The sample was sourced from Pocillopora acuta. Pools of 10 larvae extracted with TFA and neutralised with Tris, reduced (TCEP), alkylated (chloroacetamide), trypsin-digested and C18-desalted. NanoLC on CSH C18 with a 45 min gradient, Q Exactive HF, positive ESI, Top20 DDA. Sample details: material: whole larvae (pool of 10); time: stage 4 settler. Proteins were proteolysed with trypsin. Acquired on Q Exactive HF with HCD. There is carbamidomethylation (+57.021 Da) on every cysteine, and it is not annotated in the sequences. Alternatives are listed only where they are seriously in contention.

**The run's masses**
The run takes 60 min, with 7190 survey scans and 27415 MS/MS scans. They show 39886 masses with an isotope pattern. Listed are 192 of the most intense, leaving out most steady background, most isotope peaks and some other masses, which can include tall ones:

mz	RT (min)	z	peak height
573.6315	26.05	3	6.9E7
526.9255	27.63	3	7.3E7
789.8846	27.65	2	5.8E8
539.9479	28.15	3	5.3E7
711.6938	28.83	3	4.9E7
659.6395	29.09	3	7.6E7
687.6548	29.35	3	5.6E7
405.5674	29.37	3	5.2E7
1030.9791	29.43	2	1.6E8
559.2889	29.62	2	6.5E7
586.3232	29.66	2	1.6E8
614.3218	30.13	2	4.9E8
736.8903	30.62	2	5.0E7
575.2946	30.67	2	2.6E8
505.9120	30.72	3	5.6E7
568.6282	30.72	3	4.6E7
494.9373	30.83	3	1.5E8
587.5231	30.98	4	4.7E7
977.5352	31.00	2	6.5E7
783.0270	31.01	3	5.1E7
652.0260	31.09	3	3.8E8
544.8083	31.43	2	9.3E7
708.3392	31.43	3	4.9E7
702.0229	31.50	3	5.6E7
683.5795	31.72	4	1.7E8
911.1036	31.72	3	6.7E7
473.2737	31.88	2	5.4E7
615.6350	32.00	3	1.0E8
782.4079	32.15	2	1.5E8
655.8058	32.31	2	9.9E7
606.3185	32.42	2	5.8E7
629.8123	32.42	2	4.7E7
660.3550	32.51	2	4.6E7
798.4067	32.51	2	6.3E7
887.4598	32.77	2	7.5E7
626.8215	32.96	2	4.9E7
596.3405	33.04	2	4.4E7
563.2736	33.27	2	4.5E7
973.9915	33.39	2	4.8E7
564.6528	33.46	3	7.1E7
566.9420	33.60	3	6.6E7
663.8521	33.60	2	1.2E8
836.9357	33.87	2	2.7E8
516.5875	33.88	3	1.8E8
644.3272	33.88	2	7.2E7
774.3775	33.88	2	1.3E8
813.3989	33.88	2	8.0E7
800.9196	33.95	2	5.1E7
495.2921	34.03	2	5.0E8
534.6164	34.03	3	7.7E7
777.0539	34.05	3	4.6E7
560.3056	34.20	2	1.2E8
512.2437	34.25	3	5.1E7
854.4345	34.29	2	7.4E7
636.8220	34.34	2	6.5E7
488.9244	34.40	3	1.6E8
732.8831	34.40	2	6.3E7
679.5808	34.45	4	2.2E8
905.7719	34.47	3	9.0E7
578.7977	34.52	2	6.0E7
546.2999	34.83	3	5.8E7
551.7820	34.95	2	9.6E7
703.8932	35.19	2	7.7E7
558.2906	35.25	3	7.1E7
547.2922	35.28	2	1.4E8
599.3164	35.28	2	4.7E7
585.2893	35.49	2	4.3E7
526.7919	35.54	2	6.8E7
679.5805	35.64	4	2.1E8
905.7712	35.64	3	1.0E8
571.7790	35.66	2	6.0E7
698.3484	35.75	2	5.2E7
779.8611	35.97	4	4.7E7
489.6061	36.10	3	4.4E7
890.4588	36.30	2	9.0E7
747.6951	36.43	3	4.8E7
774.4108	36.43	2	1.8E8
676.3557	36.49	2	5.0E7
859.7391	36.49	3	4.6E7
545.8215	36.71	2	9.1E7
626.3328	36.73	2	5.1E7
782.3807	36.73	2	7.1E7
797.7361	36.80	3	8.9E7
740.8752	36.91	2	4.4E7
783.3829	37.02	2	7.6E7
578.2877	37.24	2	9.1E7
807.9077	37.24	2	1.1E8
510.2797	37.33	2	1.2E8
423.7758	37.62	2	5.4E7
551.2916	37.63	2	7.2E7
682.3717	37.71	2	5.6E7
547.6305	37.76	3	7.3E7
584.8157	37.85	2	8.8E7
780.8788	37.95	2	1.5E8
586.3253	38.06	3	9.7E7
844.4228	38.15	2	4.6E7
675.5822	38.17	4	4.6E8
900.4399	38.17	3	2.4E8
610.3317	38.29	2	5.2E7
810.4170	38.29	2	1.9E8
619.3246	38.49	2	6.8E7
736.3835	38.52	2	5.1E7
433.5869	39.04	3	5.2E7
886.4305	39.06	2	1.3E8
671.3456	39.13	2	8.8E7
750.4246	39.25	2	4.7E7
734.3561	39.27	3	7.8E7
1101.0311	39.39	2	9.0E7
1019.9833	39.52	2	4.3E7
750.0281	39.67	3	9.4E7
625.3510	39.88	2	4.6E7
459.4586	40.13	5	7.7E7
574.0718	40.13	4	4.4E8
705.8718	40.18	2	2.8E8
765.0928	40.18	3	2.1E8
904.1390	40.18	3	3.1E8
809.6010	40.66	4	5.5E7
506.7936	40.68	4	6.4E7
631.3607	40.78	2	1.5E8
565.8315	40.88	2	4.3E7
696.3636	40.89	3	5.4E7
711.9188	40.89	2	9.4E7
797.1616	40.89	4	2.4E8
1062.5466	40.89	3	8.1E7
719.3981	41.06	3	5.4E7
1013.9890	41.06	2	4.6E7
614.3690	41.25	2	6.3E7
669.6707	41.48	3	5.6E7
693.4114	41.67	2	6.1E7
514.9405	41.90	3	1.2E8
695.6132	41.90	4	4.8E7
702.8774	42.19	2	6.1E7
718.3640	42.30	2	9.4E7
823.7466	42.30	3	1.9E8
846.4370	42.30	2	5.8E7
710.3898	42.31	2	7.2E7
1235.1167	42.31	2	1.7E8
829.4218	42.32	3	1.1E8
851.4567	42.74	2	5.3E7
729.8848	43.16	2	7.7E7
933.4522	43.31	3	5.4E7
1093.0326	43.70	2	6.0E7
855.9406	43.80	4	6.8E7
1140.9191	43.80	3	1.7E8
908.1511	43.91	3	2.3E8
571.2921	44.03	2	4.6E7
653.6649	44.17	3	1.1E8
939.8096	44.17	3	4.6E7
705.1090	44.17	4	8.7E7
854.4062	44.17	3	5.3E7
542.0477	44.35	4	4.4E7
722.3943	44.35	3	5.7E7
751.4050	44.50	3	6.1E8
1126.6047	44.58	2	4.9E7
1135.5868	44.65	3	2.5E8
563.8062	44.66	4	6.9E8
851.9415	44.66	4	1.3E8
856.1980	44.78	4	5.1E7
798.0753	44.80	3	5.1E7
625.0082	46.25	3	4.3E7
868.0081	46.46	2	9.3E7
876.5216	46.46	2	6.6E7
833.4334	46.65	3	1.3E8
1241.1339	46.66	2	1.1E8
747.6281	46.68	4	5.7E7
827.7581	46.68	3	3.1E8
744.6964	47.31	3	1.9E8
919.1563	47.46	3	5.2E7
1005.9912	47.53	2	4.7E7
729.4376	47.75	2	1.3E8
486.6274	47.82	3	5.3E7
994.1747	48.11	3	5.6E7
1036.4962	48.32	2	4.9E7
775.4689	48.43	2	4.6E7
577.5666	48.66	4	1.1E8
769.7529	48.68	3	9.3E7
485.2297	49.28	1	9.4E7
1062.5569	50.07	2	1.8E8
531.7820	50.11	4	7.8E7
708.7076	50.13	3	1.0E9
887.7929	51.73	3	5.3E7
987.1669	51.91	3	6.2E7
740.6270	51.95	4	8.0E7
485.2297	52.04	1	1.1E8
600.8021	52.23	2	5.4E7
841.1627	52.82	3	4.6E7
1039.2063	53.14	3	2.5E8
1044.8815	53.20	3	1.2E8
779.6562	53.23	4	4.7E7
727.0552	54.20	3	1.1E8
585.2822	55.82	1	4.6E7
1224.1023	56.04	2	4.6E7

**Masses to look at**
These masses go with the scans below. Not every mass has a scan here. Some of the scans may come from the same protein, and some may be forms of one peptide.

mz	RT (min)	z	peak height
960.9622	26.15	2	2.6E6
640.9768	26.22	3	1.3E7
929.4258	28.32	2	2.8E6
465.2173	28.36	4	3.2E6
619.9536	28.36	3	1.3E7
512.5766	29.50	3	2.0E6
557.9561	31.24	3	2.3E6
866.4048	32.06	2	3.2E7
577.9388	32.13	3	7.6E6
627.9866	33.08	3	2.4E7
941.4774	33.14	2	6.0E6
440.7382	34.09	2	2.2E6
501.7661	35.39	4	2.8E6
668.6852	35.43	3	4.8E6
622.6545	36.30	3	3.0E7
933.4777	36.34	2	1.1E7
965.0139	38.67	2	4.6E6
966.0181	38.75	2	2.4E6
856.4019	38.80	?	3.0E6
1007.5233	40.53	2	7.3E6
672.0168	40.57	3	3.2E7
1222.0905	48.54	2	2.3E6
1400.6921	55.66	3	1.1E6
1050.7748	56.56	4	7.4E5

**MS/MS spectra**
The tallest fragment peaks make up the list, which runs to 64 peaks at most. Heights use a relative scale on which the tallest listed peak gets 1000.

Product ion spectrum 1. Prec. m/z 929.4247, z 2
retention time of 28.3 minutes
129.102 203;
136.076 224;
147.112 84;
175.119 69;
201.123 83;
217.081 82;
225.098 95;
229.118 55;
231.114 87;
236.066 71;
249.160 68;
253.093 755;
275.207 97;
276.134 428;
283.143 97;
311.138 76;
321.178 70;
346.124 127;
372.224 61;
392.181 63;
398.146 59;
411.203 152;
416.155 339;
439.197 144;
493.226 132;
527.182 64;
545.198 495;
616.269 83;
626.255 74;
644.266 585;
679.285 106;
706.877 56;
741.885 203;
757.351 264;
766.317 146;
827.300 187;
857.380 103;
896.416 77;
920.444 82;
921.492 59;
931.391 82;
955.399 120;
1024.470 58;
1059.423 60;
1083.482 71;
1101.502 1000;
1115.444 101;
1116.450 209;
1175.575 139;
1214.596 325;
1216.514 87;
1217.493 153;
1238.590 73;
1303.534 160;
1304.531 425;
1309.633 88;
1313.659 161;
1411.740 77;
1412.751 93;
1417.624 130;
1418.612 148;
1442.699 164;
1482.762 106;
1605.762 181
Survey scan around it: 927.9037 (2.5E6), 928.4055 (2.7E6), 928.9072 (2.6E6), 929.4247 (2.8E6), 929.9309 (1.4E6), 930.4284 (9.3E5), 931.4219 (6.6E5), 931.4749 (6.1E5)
Fragment matches: y1 147.112; y2 275.207; y7 857.380; y9 1101.502; y10 1214.596; y11 1313.659; y12 1442.699; y13 1605.762; b2 253.093; b3 416.155; b4 545.198; b5 644.266; b6 757.351; y1-H2O 129.102; y3-H2O 372.224; y9-H2O 1083.482; b3-H2O 398.146; b4-H2O 527.182; b5-H2O 626.255; a2 225.098; a5 616.269; int(EV-CO) 201.123; int(EV) 229.118; int(YEV) 392.181; imm. Y 136.076
Plausible peptides:
* DHYEVIPFSCGYDKK, 0.99
From: CUB and zona pellucida-like domain-containing protein 1 (PMEA_00024742, A0AAU9XKK1, Pocillopora meandrina)
Further peaks fit a co-eluting peptide: GAFYISTGEYSGEGDSSK, charge 2, m/z 927.91; its peaks: b3 276.134; y3 321.178; b4 439.197; y5 493.226; y7 679.285; y8 766.317; y11 1115.444; y13 1303.534

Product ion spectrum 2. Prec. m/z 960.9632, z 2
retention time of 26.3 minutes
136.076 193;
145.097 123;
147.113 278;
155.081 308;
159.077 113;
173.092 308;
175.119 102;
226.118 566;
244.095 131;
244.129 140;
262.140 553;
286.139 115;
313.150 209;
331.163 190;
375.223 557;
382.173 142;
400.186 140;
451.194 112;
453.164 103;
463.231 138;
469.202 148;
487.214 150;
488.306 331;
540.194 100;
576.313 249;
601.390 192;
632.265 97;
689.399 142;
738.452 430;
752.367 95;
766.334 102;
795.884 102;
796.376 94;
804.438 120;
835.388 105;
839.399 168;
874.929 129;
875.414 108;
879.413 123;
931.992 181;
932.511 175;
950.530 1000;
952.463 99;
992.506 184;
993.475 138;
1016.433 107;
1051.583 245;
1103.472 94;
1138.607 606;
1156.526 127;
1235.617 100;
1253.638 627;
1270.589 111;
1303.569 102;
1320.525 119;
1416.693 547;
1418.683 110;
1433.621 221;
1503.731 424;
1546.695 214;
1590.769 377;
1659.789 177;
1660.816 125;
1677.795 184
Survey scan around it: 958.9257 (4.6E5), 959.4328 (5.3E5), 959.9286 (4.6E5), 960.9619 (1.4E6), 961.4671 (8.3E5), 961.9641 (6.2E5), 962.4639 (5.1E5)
Fragment matches: y1 147.113; y2 262.140; y3 375.223; y4 488.306; y5 601.390; y6 738.452; y8 950.530; y9 1051.583; y10 1138.607; y11 1253.638; y12 1416.693; y13 1503.731; y13++ 752.367; y14 1590.769; y14++ 795.884; y15 1677.795; y15++ 839.399; y16++ 874.929; b2 173.092; b3 244.129; b4 331.163; b13 1320.525; b14 1433.621; b15 1546.695; b16 1659.789; y8-H2O 932.511; y11-H2O 1235.617; b2-H2O 155.081; b3-H2O 226.118; b4-H2O 313.150; b5-H2O 400.186; b6-H2O 487.214; a2 145.097; int(AS) 159.077; int(STP) 286.139; int(TPDH) 451.194; int(SSYD) 453.164; int(PDHL) 463.231; int(PDHLI) 576.313; int(PDHLII) 689.399; imm. Y 136.076
Plausible peptides:
* ATASSSYDSTPDHLIIDK, 0.99
From: CUB and zona pellucida-like domain-containing protein 1 (PMEA_00024742, A0AAU9XKK1, Pocillopora meandrina)

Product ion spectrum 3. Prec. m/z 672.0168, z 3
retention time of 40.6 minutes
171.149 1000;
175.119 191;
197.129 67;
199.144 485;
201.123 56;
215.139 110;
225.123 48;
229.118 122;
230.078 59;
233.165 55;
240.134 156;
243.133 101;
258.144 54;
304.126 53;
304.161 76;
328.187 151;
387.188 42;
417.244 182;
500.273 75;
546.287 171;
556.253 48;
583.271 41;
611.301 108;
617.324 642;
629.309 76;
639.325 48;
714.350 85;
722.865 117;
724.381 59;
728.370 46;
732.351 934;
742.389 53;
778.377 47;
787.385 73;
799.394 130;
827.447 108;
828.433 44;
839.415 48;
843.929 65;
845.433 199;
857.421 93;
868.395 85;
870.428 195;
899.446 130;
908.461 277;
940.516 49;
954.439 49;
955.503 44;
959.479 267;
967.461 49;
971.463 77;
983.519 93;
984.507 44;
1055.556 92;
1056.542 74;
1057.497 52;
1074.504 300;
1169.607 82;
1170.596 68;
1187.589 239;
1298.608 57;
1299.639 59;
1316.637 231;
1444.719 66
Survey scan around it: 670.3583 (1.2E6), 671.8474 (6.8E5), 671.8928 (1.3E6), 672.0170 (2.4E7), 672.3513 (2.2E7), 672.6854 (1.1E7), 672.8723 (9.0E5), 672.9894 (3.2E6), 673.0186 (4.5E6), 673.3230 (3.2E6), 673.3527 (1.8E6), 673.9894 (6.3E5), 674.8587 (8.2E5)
Fragment matches: y1 175.119; y2 304.161; y3 417.244; y4 546.287; y5 617.324; y6 732.351; y7 845.433; y8 959.479; y9 1074.504; y10 1187.589; y11 1316.637; y12 1444.719; y12++ 722.865; y13++ 787.385; y14++ 843.929; y15++ 908.461; b2 199.144; b3 328.187; b7 827.447; b9 1055.556; b10 1169.607; b14++ 799.394; y11-H2O 1298.608; y13-H2O++ 778.377; y15-H2O++ 899.446; a2 171.149; int(VE-CO) 201.123; int(EL-CO) 215.139; int(EL-H2O) 225.123; int(VE) 229.118; int(DN) 230.078; int(EK-H2O) 240.134; int(EL) 243.133; int(EK) 258.144; int(EKE) 387.188; int(ELEK) 500.273
Plausible peptides:
* VVELEKEIDNLDAELER, 0.99
From: Tropomyosin (pdam_00000811, A0A3M6TVE0, Pocillopora damicornis)

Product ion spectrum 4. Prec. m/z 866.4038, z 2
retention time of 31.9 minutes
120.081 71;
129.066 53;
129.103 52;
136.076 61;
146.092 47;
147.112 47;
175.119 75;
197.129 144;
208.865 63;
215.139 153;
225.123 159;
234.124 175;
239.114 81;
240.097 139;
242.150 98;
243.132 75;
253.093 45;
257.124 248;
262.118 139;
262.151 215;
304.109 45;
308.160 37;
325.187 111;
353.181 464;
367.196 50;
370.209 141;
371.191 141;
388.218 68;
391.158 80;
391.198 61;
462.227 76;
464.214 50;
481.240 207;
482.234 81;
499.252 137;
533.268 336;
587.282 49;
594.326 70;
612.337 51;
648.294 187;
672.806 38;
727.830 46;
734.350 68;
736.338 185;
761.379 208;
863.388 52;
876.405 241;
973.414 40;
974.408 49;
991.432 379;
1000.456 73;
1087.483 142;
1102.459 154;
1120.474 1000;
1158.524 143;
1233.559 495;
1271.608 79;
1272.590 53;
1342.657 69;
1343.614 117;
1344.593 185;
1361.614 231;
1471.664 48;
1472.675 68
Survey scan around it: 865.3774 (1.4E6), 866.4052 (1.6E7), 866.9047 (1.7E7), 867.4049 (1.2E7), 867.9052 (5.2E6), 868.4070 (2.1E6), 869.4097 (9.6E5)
Fragment matches: y1 175.119; y2 262.151; y4 462.227; y5 533.268; y6 648.294; y7 761.379; y8 876.405; y9 991.432; y10 1120.474; y11 1233.559; y12 1361.614; b2 243.132; b3 371.191; b4 499.252; b5 612.337; y9-H2O 973.414; y9-NH3 974.408; y10-H2O 1102.459; y12-H2O 1343.614; y12-NH3 1344.593; y13-H2O 1471.664; y13-H2O++ 736.338; b2-H2O 225.123; b3-H2O 353.181; b4-H2O 481.240; b5-H2O 594.326; a2 215.139; int(LQ) 242.150; int(QQ) 257.124; int(LQQ) 370.209; y13-H2O iso1 1472.675
Plausible peptides:
* ELQQIEDDLDAAESR, 0.99
From: Tropomyosin (pdam_00000811, A0A3M6TVE0, Pocillopora damicornis)
Further peaks fit a co-eluting peptide: NFEALASHEFGYGYK, charge 2, m/z 866.90; its peaks: y1 147.112; b2 262.118; y3 367.196; b3 391.158; y5 587.282; y6 734.350; y7 863.388; y8 1000.456; y9 1087.483; y10 1158.524; y11 1271.608

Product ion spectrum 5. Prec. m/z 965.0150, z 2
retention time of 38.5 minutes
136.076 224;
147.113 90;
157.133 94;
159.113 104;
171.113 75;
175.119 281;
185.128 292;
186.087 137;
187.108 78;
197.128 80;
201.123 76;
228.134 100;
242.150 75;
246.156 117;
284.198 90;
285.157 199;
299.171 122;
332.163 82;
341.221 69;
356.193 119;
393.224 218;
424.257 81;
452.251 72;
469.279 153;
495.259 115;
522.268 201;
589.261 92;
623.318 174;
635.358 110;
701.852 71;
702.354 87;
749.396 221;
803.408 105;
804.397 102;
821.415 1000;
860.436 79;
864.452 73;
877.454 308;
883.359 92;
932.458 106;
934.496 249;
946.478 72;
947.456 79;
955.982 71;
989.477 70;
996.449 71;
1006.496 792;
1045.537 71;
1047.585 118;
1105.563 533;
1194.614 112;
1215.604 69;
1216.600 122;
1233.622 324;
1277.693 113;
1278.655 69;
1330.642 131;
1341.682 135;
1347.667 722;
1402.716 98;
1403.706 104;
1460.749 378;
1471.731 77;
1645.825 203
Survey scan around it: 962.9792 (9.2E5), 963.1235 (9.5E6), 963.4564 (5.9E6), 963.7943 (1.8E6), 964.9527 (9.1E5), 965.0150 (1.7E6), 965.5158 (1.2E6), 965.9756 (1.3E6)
Fragment matches: y1 175.119; y2 246.156; y3 393.224; y4 522.268; y6 749.396; y7 877.454; y8 1006.496; y9 1105.563; y10 1233.622; y11 1347.667; y12 1460.749; y14 1645.825; b2 185.128; b3 284.198; b4 341.221; b5 469.279; y8-NH3 989.477; y10-H2O 1215.604; y10-NH3 1216.600; y11-NH3 1330.642; b5-NH3 452.251; a2 157.133; int(AV) 171.113; int(GQ) 186.087; int(LN) 228.134; int(QL) 242.150; int(VGQ) 285.157; int(GQL) 299.171; int(QLN) 356.193
Plausible peptides:
* LAVGQLNQVEQNLEFAR, 0.99
From: Caprin-1 dimerization domain-containing protein (pdam_00002978, A0A3M6U7W6, Pocillopora damicornis)
Further peaks fit a co-eluting peptide: LAM[Oxidation]QEFM[Oxidation]LLPTGASNFK, charge 2, m/z 965.47; its peaks: y1 147.113; b3 332.163; y4 495.259; b5 589.261; y6 623.318; y8 821.415; y9 934.496; b8 996.449; y10 1047.585; y11 1194.614; y12 1341.682

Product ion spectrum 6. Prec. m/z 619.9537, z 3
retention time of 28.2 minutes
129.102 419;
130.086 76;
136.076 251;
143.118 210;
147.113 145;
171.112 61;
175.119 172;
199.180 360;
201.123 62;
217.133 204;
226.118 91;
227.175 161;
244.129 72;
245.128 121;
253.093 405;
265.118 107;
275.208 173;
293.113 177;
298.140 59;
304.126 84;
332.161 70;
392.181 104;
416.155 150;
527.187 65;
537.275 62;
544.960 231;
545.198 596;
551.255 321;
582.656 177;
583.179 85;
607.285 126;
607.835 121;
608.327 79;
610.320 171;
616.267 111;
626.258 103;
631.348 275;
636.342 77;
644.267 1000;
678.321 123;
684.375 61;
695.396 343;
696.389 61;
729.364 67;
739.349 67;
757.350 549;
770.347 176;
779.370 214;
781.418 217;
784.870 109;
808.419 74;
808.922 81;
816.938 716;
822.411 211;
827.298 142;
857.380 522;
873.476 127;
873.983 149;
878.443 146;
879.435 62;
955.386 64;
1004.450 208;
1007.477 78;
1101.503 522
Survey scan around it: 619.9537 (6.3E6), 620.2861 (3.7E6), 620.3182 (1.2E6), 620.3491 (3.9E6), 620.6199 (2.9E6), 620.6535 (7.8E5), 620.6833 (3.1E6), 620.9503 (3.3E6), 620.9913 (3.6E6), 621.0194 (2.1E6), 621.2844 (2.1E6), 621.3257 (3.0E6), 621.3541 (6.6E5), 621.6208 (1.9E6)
Same neutral mass as scan 1, in a different charge state and at about the same time. Shared peaks include scan 1's b3, b4, b5, b6, y1, y2, y7 and y9.
Fragment matches: y1 147.113; y2 275.208; y5 610.320; y6 770.347; y7 857.380; y8 1004.450; y9 1101.503; y9++ 551.255; b2 253.093; b3 416.155; b4 545.198; b5 644.267; b6 757.350; y1-H2O 129.102; y1-NH3 130.086; b4-H2O 527.187; b5-H2O 626.258; a5 616.267; int(PF-CO) 217.133; int(DK) 244.129; int(PF) 245.128; int(YE-CO) 265.118; int(YE) 293.113; int(PFS) 332.161; int(YEV) 392.181; imm. Y 136.076
Plausible peptides:
* DHYEVIPFSCGYDKK, 0.99
From: CUB and zona pellucida-like domain-containing protein 1 (PMEA_00024742, A0AAU9XKK1, Pocillopora meandrina)

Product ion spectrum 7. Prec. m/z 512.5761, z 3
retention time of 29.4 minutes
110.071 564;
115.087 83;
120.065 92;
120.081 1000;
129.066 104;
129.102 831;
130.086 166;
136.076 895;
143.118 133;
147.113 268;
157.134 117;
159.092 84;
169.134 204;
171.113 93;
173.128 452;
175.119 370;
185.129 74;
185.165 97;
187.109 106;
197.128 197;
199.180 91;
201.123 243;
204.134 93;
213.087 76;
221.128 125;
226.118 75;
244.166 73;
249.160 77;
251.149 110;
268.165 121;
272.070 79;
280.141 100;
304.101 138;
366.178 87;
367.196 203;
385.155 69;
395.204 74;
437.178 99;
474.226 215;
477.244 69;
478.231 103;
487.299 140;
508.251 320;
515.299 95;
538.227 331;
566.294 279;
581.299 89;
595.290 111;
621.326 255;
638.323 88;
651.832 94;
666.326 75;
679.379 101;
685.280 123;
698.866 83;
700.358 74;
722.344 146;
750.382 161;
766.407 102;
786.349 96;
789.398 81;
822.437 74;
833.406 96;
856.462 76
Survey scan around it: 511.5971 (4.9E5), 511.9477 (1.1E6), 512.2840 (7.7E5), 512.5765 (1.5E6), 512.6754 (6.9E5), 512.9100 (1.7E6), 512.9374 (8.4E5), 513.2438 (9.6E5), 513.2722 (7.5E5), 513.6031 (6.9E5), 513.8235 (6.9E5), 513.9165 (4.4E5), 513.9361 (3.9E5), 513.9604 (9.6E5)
Fragment matches: y1 175.119; y3 437.178; y4 538.227; y6 786.349; b3 280.141; b5 508.251; b6 621.326; b7 750.382; y6-CH4SO 722.344; b8-H2O 833.406; a2 115.087; int(HLD) 366.178; imm. H 110.071; imm. F 120.081
Plausible peptides:
* AAHLDIETFTM[Oxidation]DR, 0.99
From: Argininosuccinate synthase (PMEA_00010796, A0AAU9VL00, Pocillopora meandrina)

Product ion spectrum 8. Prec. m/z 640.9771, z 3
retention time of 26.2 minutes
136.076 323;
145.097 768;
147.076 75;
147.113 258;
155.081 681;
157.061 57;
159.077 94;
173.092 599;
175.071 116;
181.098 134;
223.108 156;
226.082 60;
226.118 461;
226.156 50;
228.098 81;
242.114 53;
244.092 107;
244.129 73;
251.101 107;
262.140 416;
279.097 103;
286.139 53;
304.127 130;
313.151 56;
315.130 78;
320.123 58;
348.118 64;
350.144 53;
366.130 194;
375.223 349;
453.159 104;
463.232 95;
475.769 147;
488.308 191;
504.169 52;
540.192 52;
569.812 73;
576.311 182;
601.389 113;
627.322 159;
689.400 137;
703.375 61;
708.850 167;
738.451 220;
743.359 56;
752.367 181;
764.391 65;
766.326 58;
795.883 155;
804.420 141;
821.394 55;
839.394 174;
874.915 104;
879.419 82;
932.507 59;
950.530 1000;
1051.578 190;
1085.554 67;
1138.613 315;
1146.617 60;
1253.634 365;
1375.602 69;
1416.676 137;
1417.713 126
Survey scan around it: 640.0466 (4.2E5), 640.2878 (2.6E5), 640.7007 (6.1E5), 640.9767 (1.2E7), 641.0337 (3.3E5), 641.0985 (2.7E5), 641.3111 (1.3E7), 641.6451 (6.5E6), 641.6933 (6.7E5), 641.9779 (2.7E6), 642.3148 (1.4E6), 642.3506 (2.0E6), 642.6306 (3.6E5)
The same neutral mass as scan 2, in a different charge state and at about the same time. Shared peaks include that scan's y8, y9, y10, y11, y13++, y14++, y15++ and y16++.
Fragment matches: y1 147.113; y2 262.140; y3 375.223; y4 488.308; y5 601.389; y6 738.451; y8 950.530; y8++ 475.769; y9 1051.578; y10 1138.613; y10++ 569.812; y11 1253.634; y11++ 627.322; y12++ 708.850; y13++ 752.367; y14++ 795.883; y15++ 839.394; y16++ 874.915; b2 173.092; b3 244.129; y8-H2O 932.507; y13-H2O++ 743.359; b2-H2O 155.081; b3-H2O 226.118; b4-H2O 313.151; b16-H2O++ 821.394; a2 145.097; int(SS-CO) 147.076; int(SS-H2O) 157.061; int(AS) 159.077; int(SS) 175.071; int(SY-CO) 223.108; int(SY) 251.101; int(YD) 279.097; int(STP) 286.139; int(SYD-H2O) 348.118; int(PDH) 350.144; int(SYD) 366.130; int(SSYD) 453.159; int(PDHL) 463.232; int(PDHLI) 576.311; int(PDHLII) 689.400; imm. Y 136.076
Plausible peptides:
* ATASSSYDSTPDHLIIDK, 0.99
From: CUB and zona pellucida-like domain-containing protein 1 (PMEA_00024742, A0AAU9XKK1, Pocillopora meandrina)

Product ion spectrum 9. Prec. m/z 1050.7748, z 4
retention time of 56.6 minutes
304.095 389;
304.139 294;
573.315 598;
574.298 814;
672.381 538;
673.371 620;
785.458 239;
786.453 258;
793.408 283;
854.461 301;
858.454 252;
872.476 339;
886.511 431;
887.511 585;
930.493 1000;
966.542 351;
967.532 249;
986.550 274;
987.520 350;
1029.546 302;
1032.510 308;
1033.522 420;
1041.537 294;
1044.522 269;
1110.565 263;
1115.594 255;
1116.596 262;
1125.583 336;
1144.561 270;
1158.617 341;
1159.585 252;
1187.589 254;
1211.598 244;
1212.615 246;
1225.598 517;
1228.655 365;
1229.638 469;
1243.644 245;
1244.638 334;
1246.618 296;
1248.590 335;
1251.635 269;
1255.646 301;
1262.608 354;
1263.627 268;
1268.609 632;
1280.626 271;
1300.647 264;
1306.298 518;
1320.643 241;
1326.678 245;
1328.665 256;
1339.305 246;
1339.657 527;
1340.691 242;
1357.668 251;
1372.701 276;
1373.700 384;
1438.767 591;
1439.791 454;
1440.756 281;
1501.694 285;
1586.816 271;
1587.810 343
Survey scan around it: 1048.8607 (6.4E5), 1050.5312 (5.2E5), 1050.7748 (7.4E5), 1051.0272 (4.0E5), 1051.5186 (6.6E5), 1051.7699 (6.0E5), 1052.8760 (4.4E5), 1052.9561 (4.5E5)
Fragment matches: y5 574.298; y6 673.371; y7 786.453; y8 887.511; y9 986.550; y10 1115.594; y11 1244.638; y12 1373.700; y14 1587.810; y15++ 858.454; y23++ 1280.626; y30+++ 1144.561; y31+++ 1187.589; y32+++ 1225.598; y33+++ 1268.609; y34+++ 1306.298; y35+++ 1339.305; b24++ 1357.668; y10 iso1 1116.596
Plausible peptides:
* IAVLENELEETENRAEEAEESVKTLEEEVTLVGN[Deamidated]NLR, 0.45
* IAVLENELEETENRAEEAEESVKTLEEEVTLVGNN[Deamidated]LR, 0.35
* other, 0.20
From: Tropomyosin (pdam_00000811, A0A3M6TVE0, Pocillopora damicornis), if the peptide is right

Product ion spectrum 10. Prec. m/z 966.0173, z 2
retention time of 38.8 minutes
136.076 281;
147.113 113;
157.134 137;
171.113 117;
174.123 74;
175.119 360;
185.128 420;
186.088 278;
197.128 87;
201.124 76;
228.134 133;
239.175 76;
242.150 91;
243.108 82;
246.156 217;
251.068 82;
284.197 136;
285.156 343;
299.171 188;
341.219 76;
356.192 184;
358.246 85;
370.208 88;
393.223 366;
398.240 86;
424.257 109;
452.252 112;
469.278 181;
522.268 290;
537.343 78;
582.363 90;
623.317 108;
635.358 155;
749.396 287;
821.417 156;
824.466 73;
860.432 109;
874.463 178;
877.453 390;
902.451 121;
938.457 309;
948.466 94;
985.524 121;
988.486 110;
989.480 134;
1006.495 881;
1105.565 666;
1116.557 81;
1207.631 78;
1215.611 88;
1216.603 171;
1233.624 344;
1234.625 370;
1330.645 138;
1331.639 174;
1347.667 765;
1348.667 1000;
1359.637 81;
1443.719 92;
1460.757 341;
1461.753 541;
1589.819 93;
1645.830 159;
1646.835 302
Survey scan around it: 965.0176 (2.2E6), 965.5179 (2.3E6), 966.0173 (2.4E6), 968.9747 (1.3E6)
Fragment matches: y1 175.119; y2 246.156; y3 393.223; y4 522.268; y5 635.358; y6 749.396; y7 877.453; y8 1006.495; y9 1105.565; y10 1233.624; y11 1347.667; y12 1460.757; y14 1645.830; b2 185.128; b3 284.197; b4 341.219; b5 469.278; b6 582.363; b8 824.466; y7-NH3 860.432; y8-H2O 988.486; y10-H2O 1215.611; y10-NH3 1216.603; y11-NH3 1330.645; y12-NH3 1443.719; b5-NH3 452.252; a2 157.134; int(AV) 171.113; int(GQ) 186.088; int(LN) 228.134; int(QL) 242.150; int(NQ) 243.108; int(VGQ) 285.156; int(GQL) 299.171; int(QLN) 356.192; int(VGQL) 398.240; y8-H2O iso1 989.480; y10 iso1 1234.625; y11-NH3 iso1 1331.639; y11 iso1 1348.667; y12 iso1 1461.753; y14 iso1 1646.835
Plausible peptides:
* LAVGQLNQVEQNLEFAR at M+2, 0.99
From: Caprin-1 dimerization domain-containing protein (pdam_00002978, A0A3M6U7W6, Pocillopora damicornis)

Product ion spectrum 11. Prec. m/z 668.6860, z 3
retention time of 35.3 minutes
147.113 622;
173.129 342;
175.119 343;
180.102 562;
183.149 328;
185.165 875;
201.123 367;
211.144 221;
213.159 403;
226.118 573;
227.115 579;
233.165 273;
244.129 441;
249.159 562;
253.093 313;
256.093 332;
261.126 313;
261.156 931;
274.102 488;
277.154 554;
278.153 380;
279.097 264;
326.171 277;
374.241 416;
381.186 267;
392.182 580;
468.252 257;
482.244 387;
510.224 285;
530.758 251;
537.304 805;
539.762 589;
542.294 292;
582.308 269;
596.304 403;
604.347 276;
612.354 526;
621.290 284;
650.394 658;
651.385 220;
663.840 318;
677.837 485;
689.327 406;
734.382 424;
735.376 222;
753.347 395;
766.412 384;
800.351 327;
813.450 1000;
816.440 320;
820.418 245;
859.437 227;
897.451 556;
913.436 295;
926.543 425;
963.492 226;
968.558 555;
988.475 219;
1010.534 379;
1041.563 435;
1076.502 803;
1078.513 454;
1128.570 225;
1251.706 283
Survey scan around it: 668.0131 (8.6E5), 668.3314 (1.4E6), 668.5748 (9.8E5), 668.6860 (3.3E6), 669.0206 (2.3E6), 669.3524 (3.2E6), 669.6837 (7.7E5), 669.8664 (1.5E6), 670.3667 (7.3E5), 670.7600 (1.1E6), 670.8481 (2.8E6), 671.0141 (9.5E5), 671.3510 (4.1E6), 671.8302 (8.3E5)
Fragment matches: y1 147.113; y2 261.156; y3 374.241; y4 537.304; y5 650.394; y6 813.450; y7 926.543; y8 1041.563; y10 1251.706; y13++ 816.440; b3 274.102; b5 510.224; b7 753.347; b9 963.492; b9++ 482.244; b10 1078.513; b10++ 539.762; b11++ 596.304; b12++ 677.837; b13++ 734.382; y2-NH3 244.129; b3-H2O 256.093; b10-H2O++ 530.758; int(TV-CO) 173.129; int(PL-CO) 183.149; int(TV) 201.123; int(PL) 211.144; int(IY-CO) 249.159; int(HD) 253.093; int(IY) 277.154; int(PLD) 326.171; int(HDK) 381.186; int(DIY) 392.182
Plausible peptides:
* DGTVHDKPLDIYLYLNK, 0.99
From: Argininosuccinate synthase (PMEA_00010796, A0AAU9VL00, Pocillopora meandrina)

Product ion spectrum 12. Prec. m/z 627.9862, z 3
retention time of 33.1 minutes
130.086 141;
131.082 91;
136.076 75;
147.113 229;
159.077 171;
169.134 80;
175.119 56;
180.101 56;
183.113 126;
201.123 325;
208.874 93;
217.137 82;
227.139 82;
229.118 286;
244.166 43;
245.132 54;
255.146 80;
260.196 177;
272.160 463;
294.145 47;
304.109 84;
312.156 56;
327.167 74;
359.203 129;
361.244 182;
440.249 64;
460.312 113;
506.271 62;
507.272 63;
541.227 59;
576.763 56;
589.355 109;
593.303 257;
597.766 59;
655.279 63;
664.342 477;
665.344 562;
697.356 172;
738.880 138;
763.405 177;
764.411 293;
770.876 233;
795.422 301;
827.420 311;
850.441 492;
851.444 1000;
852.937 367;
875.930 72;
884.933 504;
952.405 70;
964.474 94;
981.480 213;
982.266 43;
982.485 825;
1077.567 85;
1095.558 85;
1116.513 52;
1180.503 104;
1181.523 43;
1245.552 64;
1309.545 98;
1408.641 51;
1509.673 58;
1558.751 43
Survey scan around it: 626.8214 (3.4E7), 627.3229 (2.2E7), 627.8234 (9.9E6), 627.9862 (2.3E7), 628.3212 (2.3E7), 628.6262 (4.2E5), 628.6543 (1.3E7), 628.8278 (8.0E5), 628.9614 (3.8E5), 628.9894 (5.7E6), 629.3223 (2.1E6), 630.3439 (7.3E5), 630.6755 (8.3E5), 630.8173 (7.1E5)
Fragment matches: y1 147.113; y2 260.196; y3 361.244; y4 460.312; y5 589.355; y11++ 697.356; y12++ 770.876; y13++ 827.420; y14++ 884.933; b2 229.118; b9 1180.503; y1-NH3 130.086; y12-CH4SO++ 738.880; y13-CH4SO++ 795.422; y14-CH4SO++ 852.937; y14-H2O++ 875.930; b9-CH4SO 1116.513; b13-CH4SO 1558.751; a2 201.123; imm. Y 136.076
Plausible peptides:
* IDIM[Oxidation]CRPDYIEVTLK, 0.99
From: CUB and zona pellucida-like domain-containing protein 1 (PMEA_00024742, A0AAU9XKK1, Pocillopora meandrina)
Further peaks fit a co-eluting peptide: SAIMSVASFSPR, charge 2, m/z 626.82; its peaks: b2 159.077; y1 175.119; b3 272.160; y3 359.203; y4 506.271; y5 593.303; y6 664.342; y7 763.405; y8 850.441; y9 981.480

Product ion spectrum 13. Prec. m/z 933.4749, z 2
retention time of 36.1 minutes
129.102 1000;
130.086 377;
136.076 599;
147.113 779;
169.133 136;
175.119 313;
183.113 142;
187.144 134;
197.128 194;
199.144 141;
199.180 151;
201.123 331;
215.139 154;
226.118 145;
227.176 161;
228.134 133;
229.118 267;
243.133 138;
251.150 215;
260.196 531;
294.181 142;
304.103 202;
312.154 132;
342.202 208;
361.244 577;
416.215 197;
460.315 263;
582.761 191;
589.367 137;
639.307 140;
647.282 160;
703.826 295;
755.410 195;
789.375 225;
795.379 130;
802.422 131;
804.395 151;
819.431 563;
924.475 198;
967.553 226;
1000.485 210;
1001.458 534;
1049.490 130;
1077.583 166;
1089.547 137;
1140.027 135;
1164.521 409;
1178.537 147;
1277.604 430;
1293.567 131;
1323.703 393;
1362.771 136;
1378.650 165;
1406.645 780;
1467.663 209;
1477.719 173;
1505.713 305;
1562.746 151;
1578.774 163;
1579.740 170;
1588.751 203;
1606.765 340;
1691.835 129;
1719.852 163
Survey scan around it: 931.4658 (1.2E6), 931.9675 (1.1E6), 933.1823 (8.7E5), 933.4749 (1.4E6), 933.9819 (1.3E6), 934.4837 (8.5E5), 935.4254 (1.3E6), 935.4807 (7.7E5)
Compared with scan 12, this peptide measures about 16.00 Da lighter. Shared peaks include scan 12's b2, y1, y2, y3 and y4. Moved by the same mass, divided by the ion's charge: scan 12's b9 to 1164.521, y13++ to 819.431.
Fragment matches: y1 147.113; y2 260.196; y3 361.244; y4 460.315; y9 1077.583; y13++ 819.431; b2 229.118; b3 342.202; b6 789.375; b8 1001.458; b9 1164.521; b9++ 582.761; b10 1277.604; b10++ 639.307; b11 1406.645; b11++ 703.826; b12 1505.713; b13 1606.765; b14 1719.852; y1-H2O 129.102; y1-NH3 130.086; b13-H2O 1588.751; b13-NH3++ 795.379; a2 201.123; a11 1378.650; a12 1477.719; a13 1578.774; precursor-H2O++ 924.475; int(TL-CO) 187.144; int(TL-H2O) 197.128; int(TL) 215.139; int(IE) 243.133; imm. Y 136.076
Plausible peptides:
* IDIMCRPDYIEVTLK, 0.99
From: CUB and zona pellucida-like domain-containing protein 1 (PMEA_00024742, A0AAU9XKK1, Pocillopora meandrina)

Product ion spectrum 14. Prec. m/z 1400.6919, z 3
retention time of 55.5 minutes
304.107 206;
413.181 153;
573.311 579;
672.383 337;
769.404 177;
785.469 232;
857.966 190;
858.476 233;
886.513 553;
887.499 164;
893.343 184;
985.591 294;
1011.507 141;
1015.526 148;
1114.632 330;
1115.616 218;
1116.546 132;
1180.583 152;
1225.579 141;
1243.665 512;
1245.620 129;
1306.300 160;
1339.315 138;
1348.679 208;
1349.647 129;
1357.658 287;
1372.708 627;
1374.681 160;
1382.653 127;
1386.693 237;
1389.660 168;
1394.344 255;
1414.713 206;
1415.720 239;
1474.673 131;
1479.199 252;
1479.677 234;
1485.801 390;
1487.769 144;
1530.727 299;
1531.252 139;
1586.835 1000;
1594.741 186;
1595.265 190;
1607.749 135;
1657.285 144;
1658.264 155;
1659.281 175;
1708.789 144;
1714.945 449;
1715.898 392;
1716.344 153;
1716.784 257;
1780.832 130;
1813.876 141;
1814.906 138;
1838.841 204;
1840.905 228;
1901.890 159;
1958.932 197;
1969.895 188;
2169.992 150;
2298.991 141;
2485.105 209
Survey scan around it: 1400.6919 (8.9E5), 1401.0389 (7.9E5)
Fragment matches: y5 573.311; y6 672.383; y7 785.469; y8 886.513; y9 985.591; y10 1114.632; y11 1243.665; y12 1372.708; y13 1485.801; y14 1586.835; y15 1714.945; y15++ 857.966; y18++ 1015.526; y25++ 1415.720; y27++ 1530.727; y28++ 1595.265; y30++ 1716.344; y31++ 1780.832; y34++ 1958.932; y34+++ 1306.300; y35+++ 1339.315; b7 769.404; b25++ 1414.713; b26++ 1479.199; b24-NH3++ 1349.647
Plausible peptides:
* IAVLENELEETEN[Deamidated]RAEEAEESVKTLEEEVTLVGNNLR, 0.35
* IAVLENELEETENR[Deamidated]AEEAEESVKTLEEEVTLVGNNLR, 0.30
* other, 0.35
From: Tropomyosin (pdam_00000811, A0A3M6TVE0, Pocillopora damicornis), if the peptide is right

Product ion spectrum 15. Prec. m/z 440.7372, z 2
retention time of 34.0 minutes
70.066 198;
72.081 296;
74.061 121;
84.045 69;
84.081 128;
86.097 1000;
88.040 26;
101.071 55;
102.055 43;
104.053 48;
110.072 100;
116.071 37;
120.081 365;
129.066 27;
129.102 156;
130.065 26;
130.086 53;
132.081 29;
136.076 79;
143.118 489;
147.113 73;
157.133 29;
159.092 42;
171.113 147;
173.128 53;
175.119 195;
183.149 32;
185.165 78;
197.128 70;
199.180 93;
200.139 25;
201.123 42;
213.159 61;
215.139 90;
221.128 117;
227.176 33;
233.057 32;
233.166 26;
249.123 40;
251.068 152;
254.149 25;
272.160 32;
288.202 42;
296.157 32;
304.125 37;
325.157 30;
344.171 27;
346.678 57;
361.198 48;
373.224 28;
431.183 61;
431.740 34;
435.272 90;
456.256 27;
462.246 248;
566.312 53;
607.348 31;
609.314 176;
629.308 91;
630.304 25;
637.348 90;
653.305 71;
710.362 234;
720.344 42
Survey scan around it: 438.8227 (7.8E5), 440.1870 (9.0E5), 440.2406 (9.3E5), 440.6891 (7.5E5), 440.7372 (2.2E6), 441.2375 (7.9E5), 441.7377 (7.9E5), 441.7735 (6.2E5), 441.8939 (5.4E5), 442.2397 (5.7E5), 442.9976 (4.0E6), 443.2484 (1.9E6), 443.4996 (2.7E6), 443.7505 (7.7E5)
Fragment matches: y1 175.119; y2 361.198; y3 462.246; y4 609.314; y5 710.362; b2 171.113; b3 272.160; y2-NH3 344.171; y4-H2O++ 296.157; y5-H2O++ 346.678; b3-H2O 254.149; a2 143.118; int(LT-H2O) 197.128; int(LT) 215.139; int(TF-CO) 221.128; int(TF) 249.123; imm. T 74.061; imm. L/I 86.097; imm. F 120.081; imm. W 159.092
Plausible peptides:
* GLTFTWR, 0.98
From: Uncharacterized protein (pdam_00003004, A0A3M6U7H0, Pocillopora damicornis)

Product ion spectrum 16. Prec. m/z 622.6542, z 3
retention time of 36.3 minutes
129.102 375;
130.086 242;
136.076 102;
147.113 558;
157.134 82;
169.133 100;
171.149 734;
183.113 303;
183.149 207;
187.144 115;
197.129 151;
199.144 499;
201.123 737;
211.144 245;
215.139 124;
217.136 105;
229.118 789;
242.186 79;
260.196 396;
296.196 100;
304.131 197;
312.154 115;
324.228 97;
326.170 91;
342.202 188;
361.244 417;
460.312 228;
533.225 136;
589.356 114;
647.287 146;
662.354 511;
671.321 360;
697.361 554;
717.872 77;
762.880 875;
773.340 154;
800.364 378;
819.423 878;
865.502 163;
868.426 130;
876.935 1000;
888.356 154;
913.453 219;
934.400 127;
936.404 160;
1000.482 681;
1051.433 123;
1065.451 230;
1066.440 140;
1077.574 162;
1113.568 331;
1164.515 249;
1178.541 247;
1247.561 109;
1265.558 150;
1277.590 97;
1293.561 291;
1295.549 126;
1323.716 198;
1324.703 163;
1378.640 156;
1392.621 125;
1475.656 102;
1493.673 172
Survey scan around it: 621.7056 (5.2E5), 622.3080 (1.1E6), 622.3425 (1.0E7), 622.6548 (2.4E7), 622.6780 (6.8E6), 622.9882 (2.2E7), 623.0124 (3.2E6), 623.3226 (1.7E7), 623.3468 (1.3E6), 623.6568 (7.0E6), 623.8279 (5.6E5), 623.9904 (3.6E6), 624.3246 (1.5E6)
Same neutral mass as scan 13, in a different charge state and at about the same time. Recurring here: scan 13's b9, b10, y1, y2, y3, y4, y9 and y13++.
Fragment matches: y1 147.113; y2 260.196; y3 361.244; y4 460.312; y5 589.356; y7 865.502; y9 1077.574; y11++ 697.361; y12++ 762.880; y13++ 819.423; y14++ 876.935; b2 229.118; b3 342.202; b9 1164.515; b10 1277.590; y1-H2O 129.102; y1-NH3 130.086; y2-H2O 242.186; a2 201.123; int(TL-CO) 187.144; int(TL-H2O) 197.129; int(TL) 215.139; imm. Y 136.076
Plausible peptides:
* IDIMCRPDYIEVTLK, 0.99
From: CUB and zona pellucida-like domain-containing protein 1 (PMEA_00024742, A0AAU9XKK1, Pocillopora meandrina)

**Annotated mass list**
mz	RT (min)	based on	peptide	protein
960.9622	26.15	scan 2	ATASSSYDSTPDHLIIDK	CUB and zona pellucida-like domain-containing protein 1 (A0AAU9XKK1)
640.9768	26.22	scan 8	ATASSSYDSTPDHLIIDK	CUB and zona pellucida-like domain-containing protein 1 (A0AAU9XKK1)
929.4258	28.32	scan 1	DHYEVIPFSCGYDKK	CUB and zona pellucida-like domain-containing protein 1 (A0AAU9XKK1)
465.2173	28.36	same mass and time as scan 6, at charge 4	DHYEVIPFSCGYDKK	CUB and zona pellucida-like domain-containing protein 1 (A0AAU9XKK1)
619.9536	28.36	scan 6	DHYEVIPFSCGYDKK	CUB and zona pellucida-like domain-containing protein 1 (A0AAU9XKK1)
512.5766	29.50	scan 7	AAHLDIETFTM[Oxidation]DR	Argininosuccinate synthase (A0AAU9VL00)
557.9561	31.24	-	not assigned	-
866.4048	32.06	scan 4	ELQQIEDDLDAAESR	Tropomyosin (A0A3M6TVE0)
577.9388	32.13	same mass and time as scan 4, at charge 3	ELQQIEDDLDAAESR	Tropomyosin (A0A3M6TVE0)
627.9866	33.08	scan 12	IDIM[Oxidation]CRPDYIEVTLK	CUB and zona pellucida-like domain-containing protein 1 (A0AAU9XKK1)
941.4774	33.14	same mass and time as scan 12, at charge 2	IDIM[Oxidation]CRPDYIEVTLK	CUB and zona pellucida-like domain-containing protein 1 (A0AAU9XKK1)
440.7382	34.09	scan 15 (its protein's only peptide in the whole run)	GLTFTWR	Uncharacterized protein (A0A3M6U7H0) (rests on one peptide)
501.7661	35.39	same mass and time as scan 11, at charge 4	DGTVHDKPLDIYLYLNK	Argininosuccinate synthase (A0AAU9VL00)
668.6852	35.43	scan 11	DGTVHDKPLDIYLYLNK	Argininosuccinate synthase (A0AAU9VL00)
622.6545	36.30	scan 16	IDIMCRPDYIEVTLK	CUB and zona pellucida-like domain-containing protein 1 (A0AAU9XKK1)
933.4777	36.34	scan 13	IDIMCRPDYIEVTLK	CUB and zona pellucida-like domain-containing protein 1 (A0AAU9XKK1)
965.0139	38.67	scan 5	LAVGQLNQVEQNLEFAR	Caprin-1 dimerization domain-containing protein (A0A3M6U7W6)
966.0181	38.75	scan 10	LAVGQLNQVEQNLEFAR at M+2	Caprin-1 dimerization domain-containing protein (A0A3M6U7W6)
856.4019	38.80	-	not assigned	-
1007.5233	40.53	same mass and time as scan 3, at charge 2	VVELEKEIDNLDAELER	Tropomyosin (A0A3M6TVE0)
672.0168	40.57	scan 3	VVELEKEIDNLDAELER	Tropomyosin (A0A3M6TVE0)
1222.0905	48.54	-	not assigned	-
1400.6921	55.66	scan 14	IAVLENELEETEN[Deamidated]RAEEAEESVKTLEEEVTLVGNNLR (only a guess)	Tropomyosin (A0A3M6TVE0), if the peptide is right
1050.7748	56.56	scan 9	IAVLENELEETENRAEEAEESVKTLEEEVTLVGN[Deamidated]NLR (only a guess)	Tropomyosin (A0A3M6TVE0), if the peptide is right

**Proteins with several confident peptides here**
- Scans 1, 2, 6, 8, 12, 13 and 16: 3 peptides of CUB and zona pellucida-like domain-containing protein 1 (PMEA_00024742, A0AAU9XKK1, Pocillopora meandrina). These scans cover residues 154-168, 241-255 and 331-348 of its 1953 residues.
- Scans 3 and 4: 2 peptides of Tropomyosin (pdam_00000811, A0A3M6TVE0, Pocillopora damicornis). These scans cover residues 49-63 and 204-220 of its 242 residues. Scans 9 and 14 may belong here too.
- Scans 7 and 11: 2 peptides of Argininosuccinate synthase (PMEA_00010796, A0AAU9VL00, Pocillopora meandrina). These scans cover residues 241-257 and 293-305 of its 418 residues.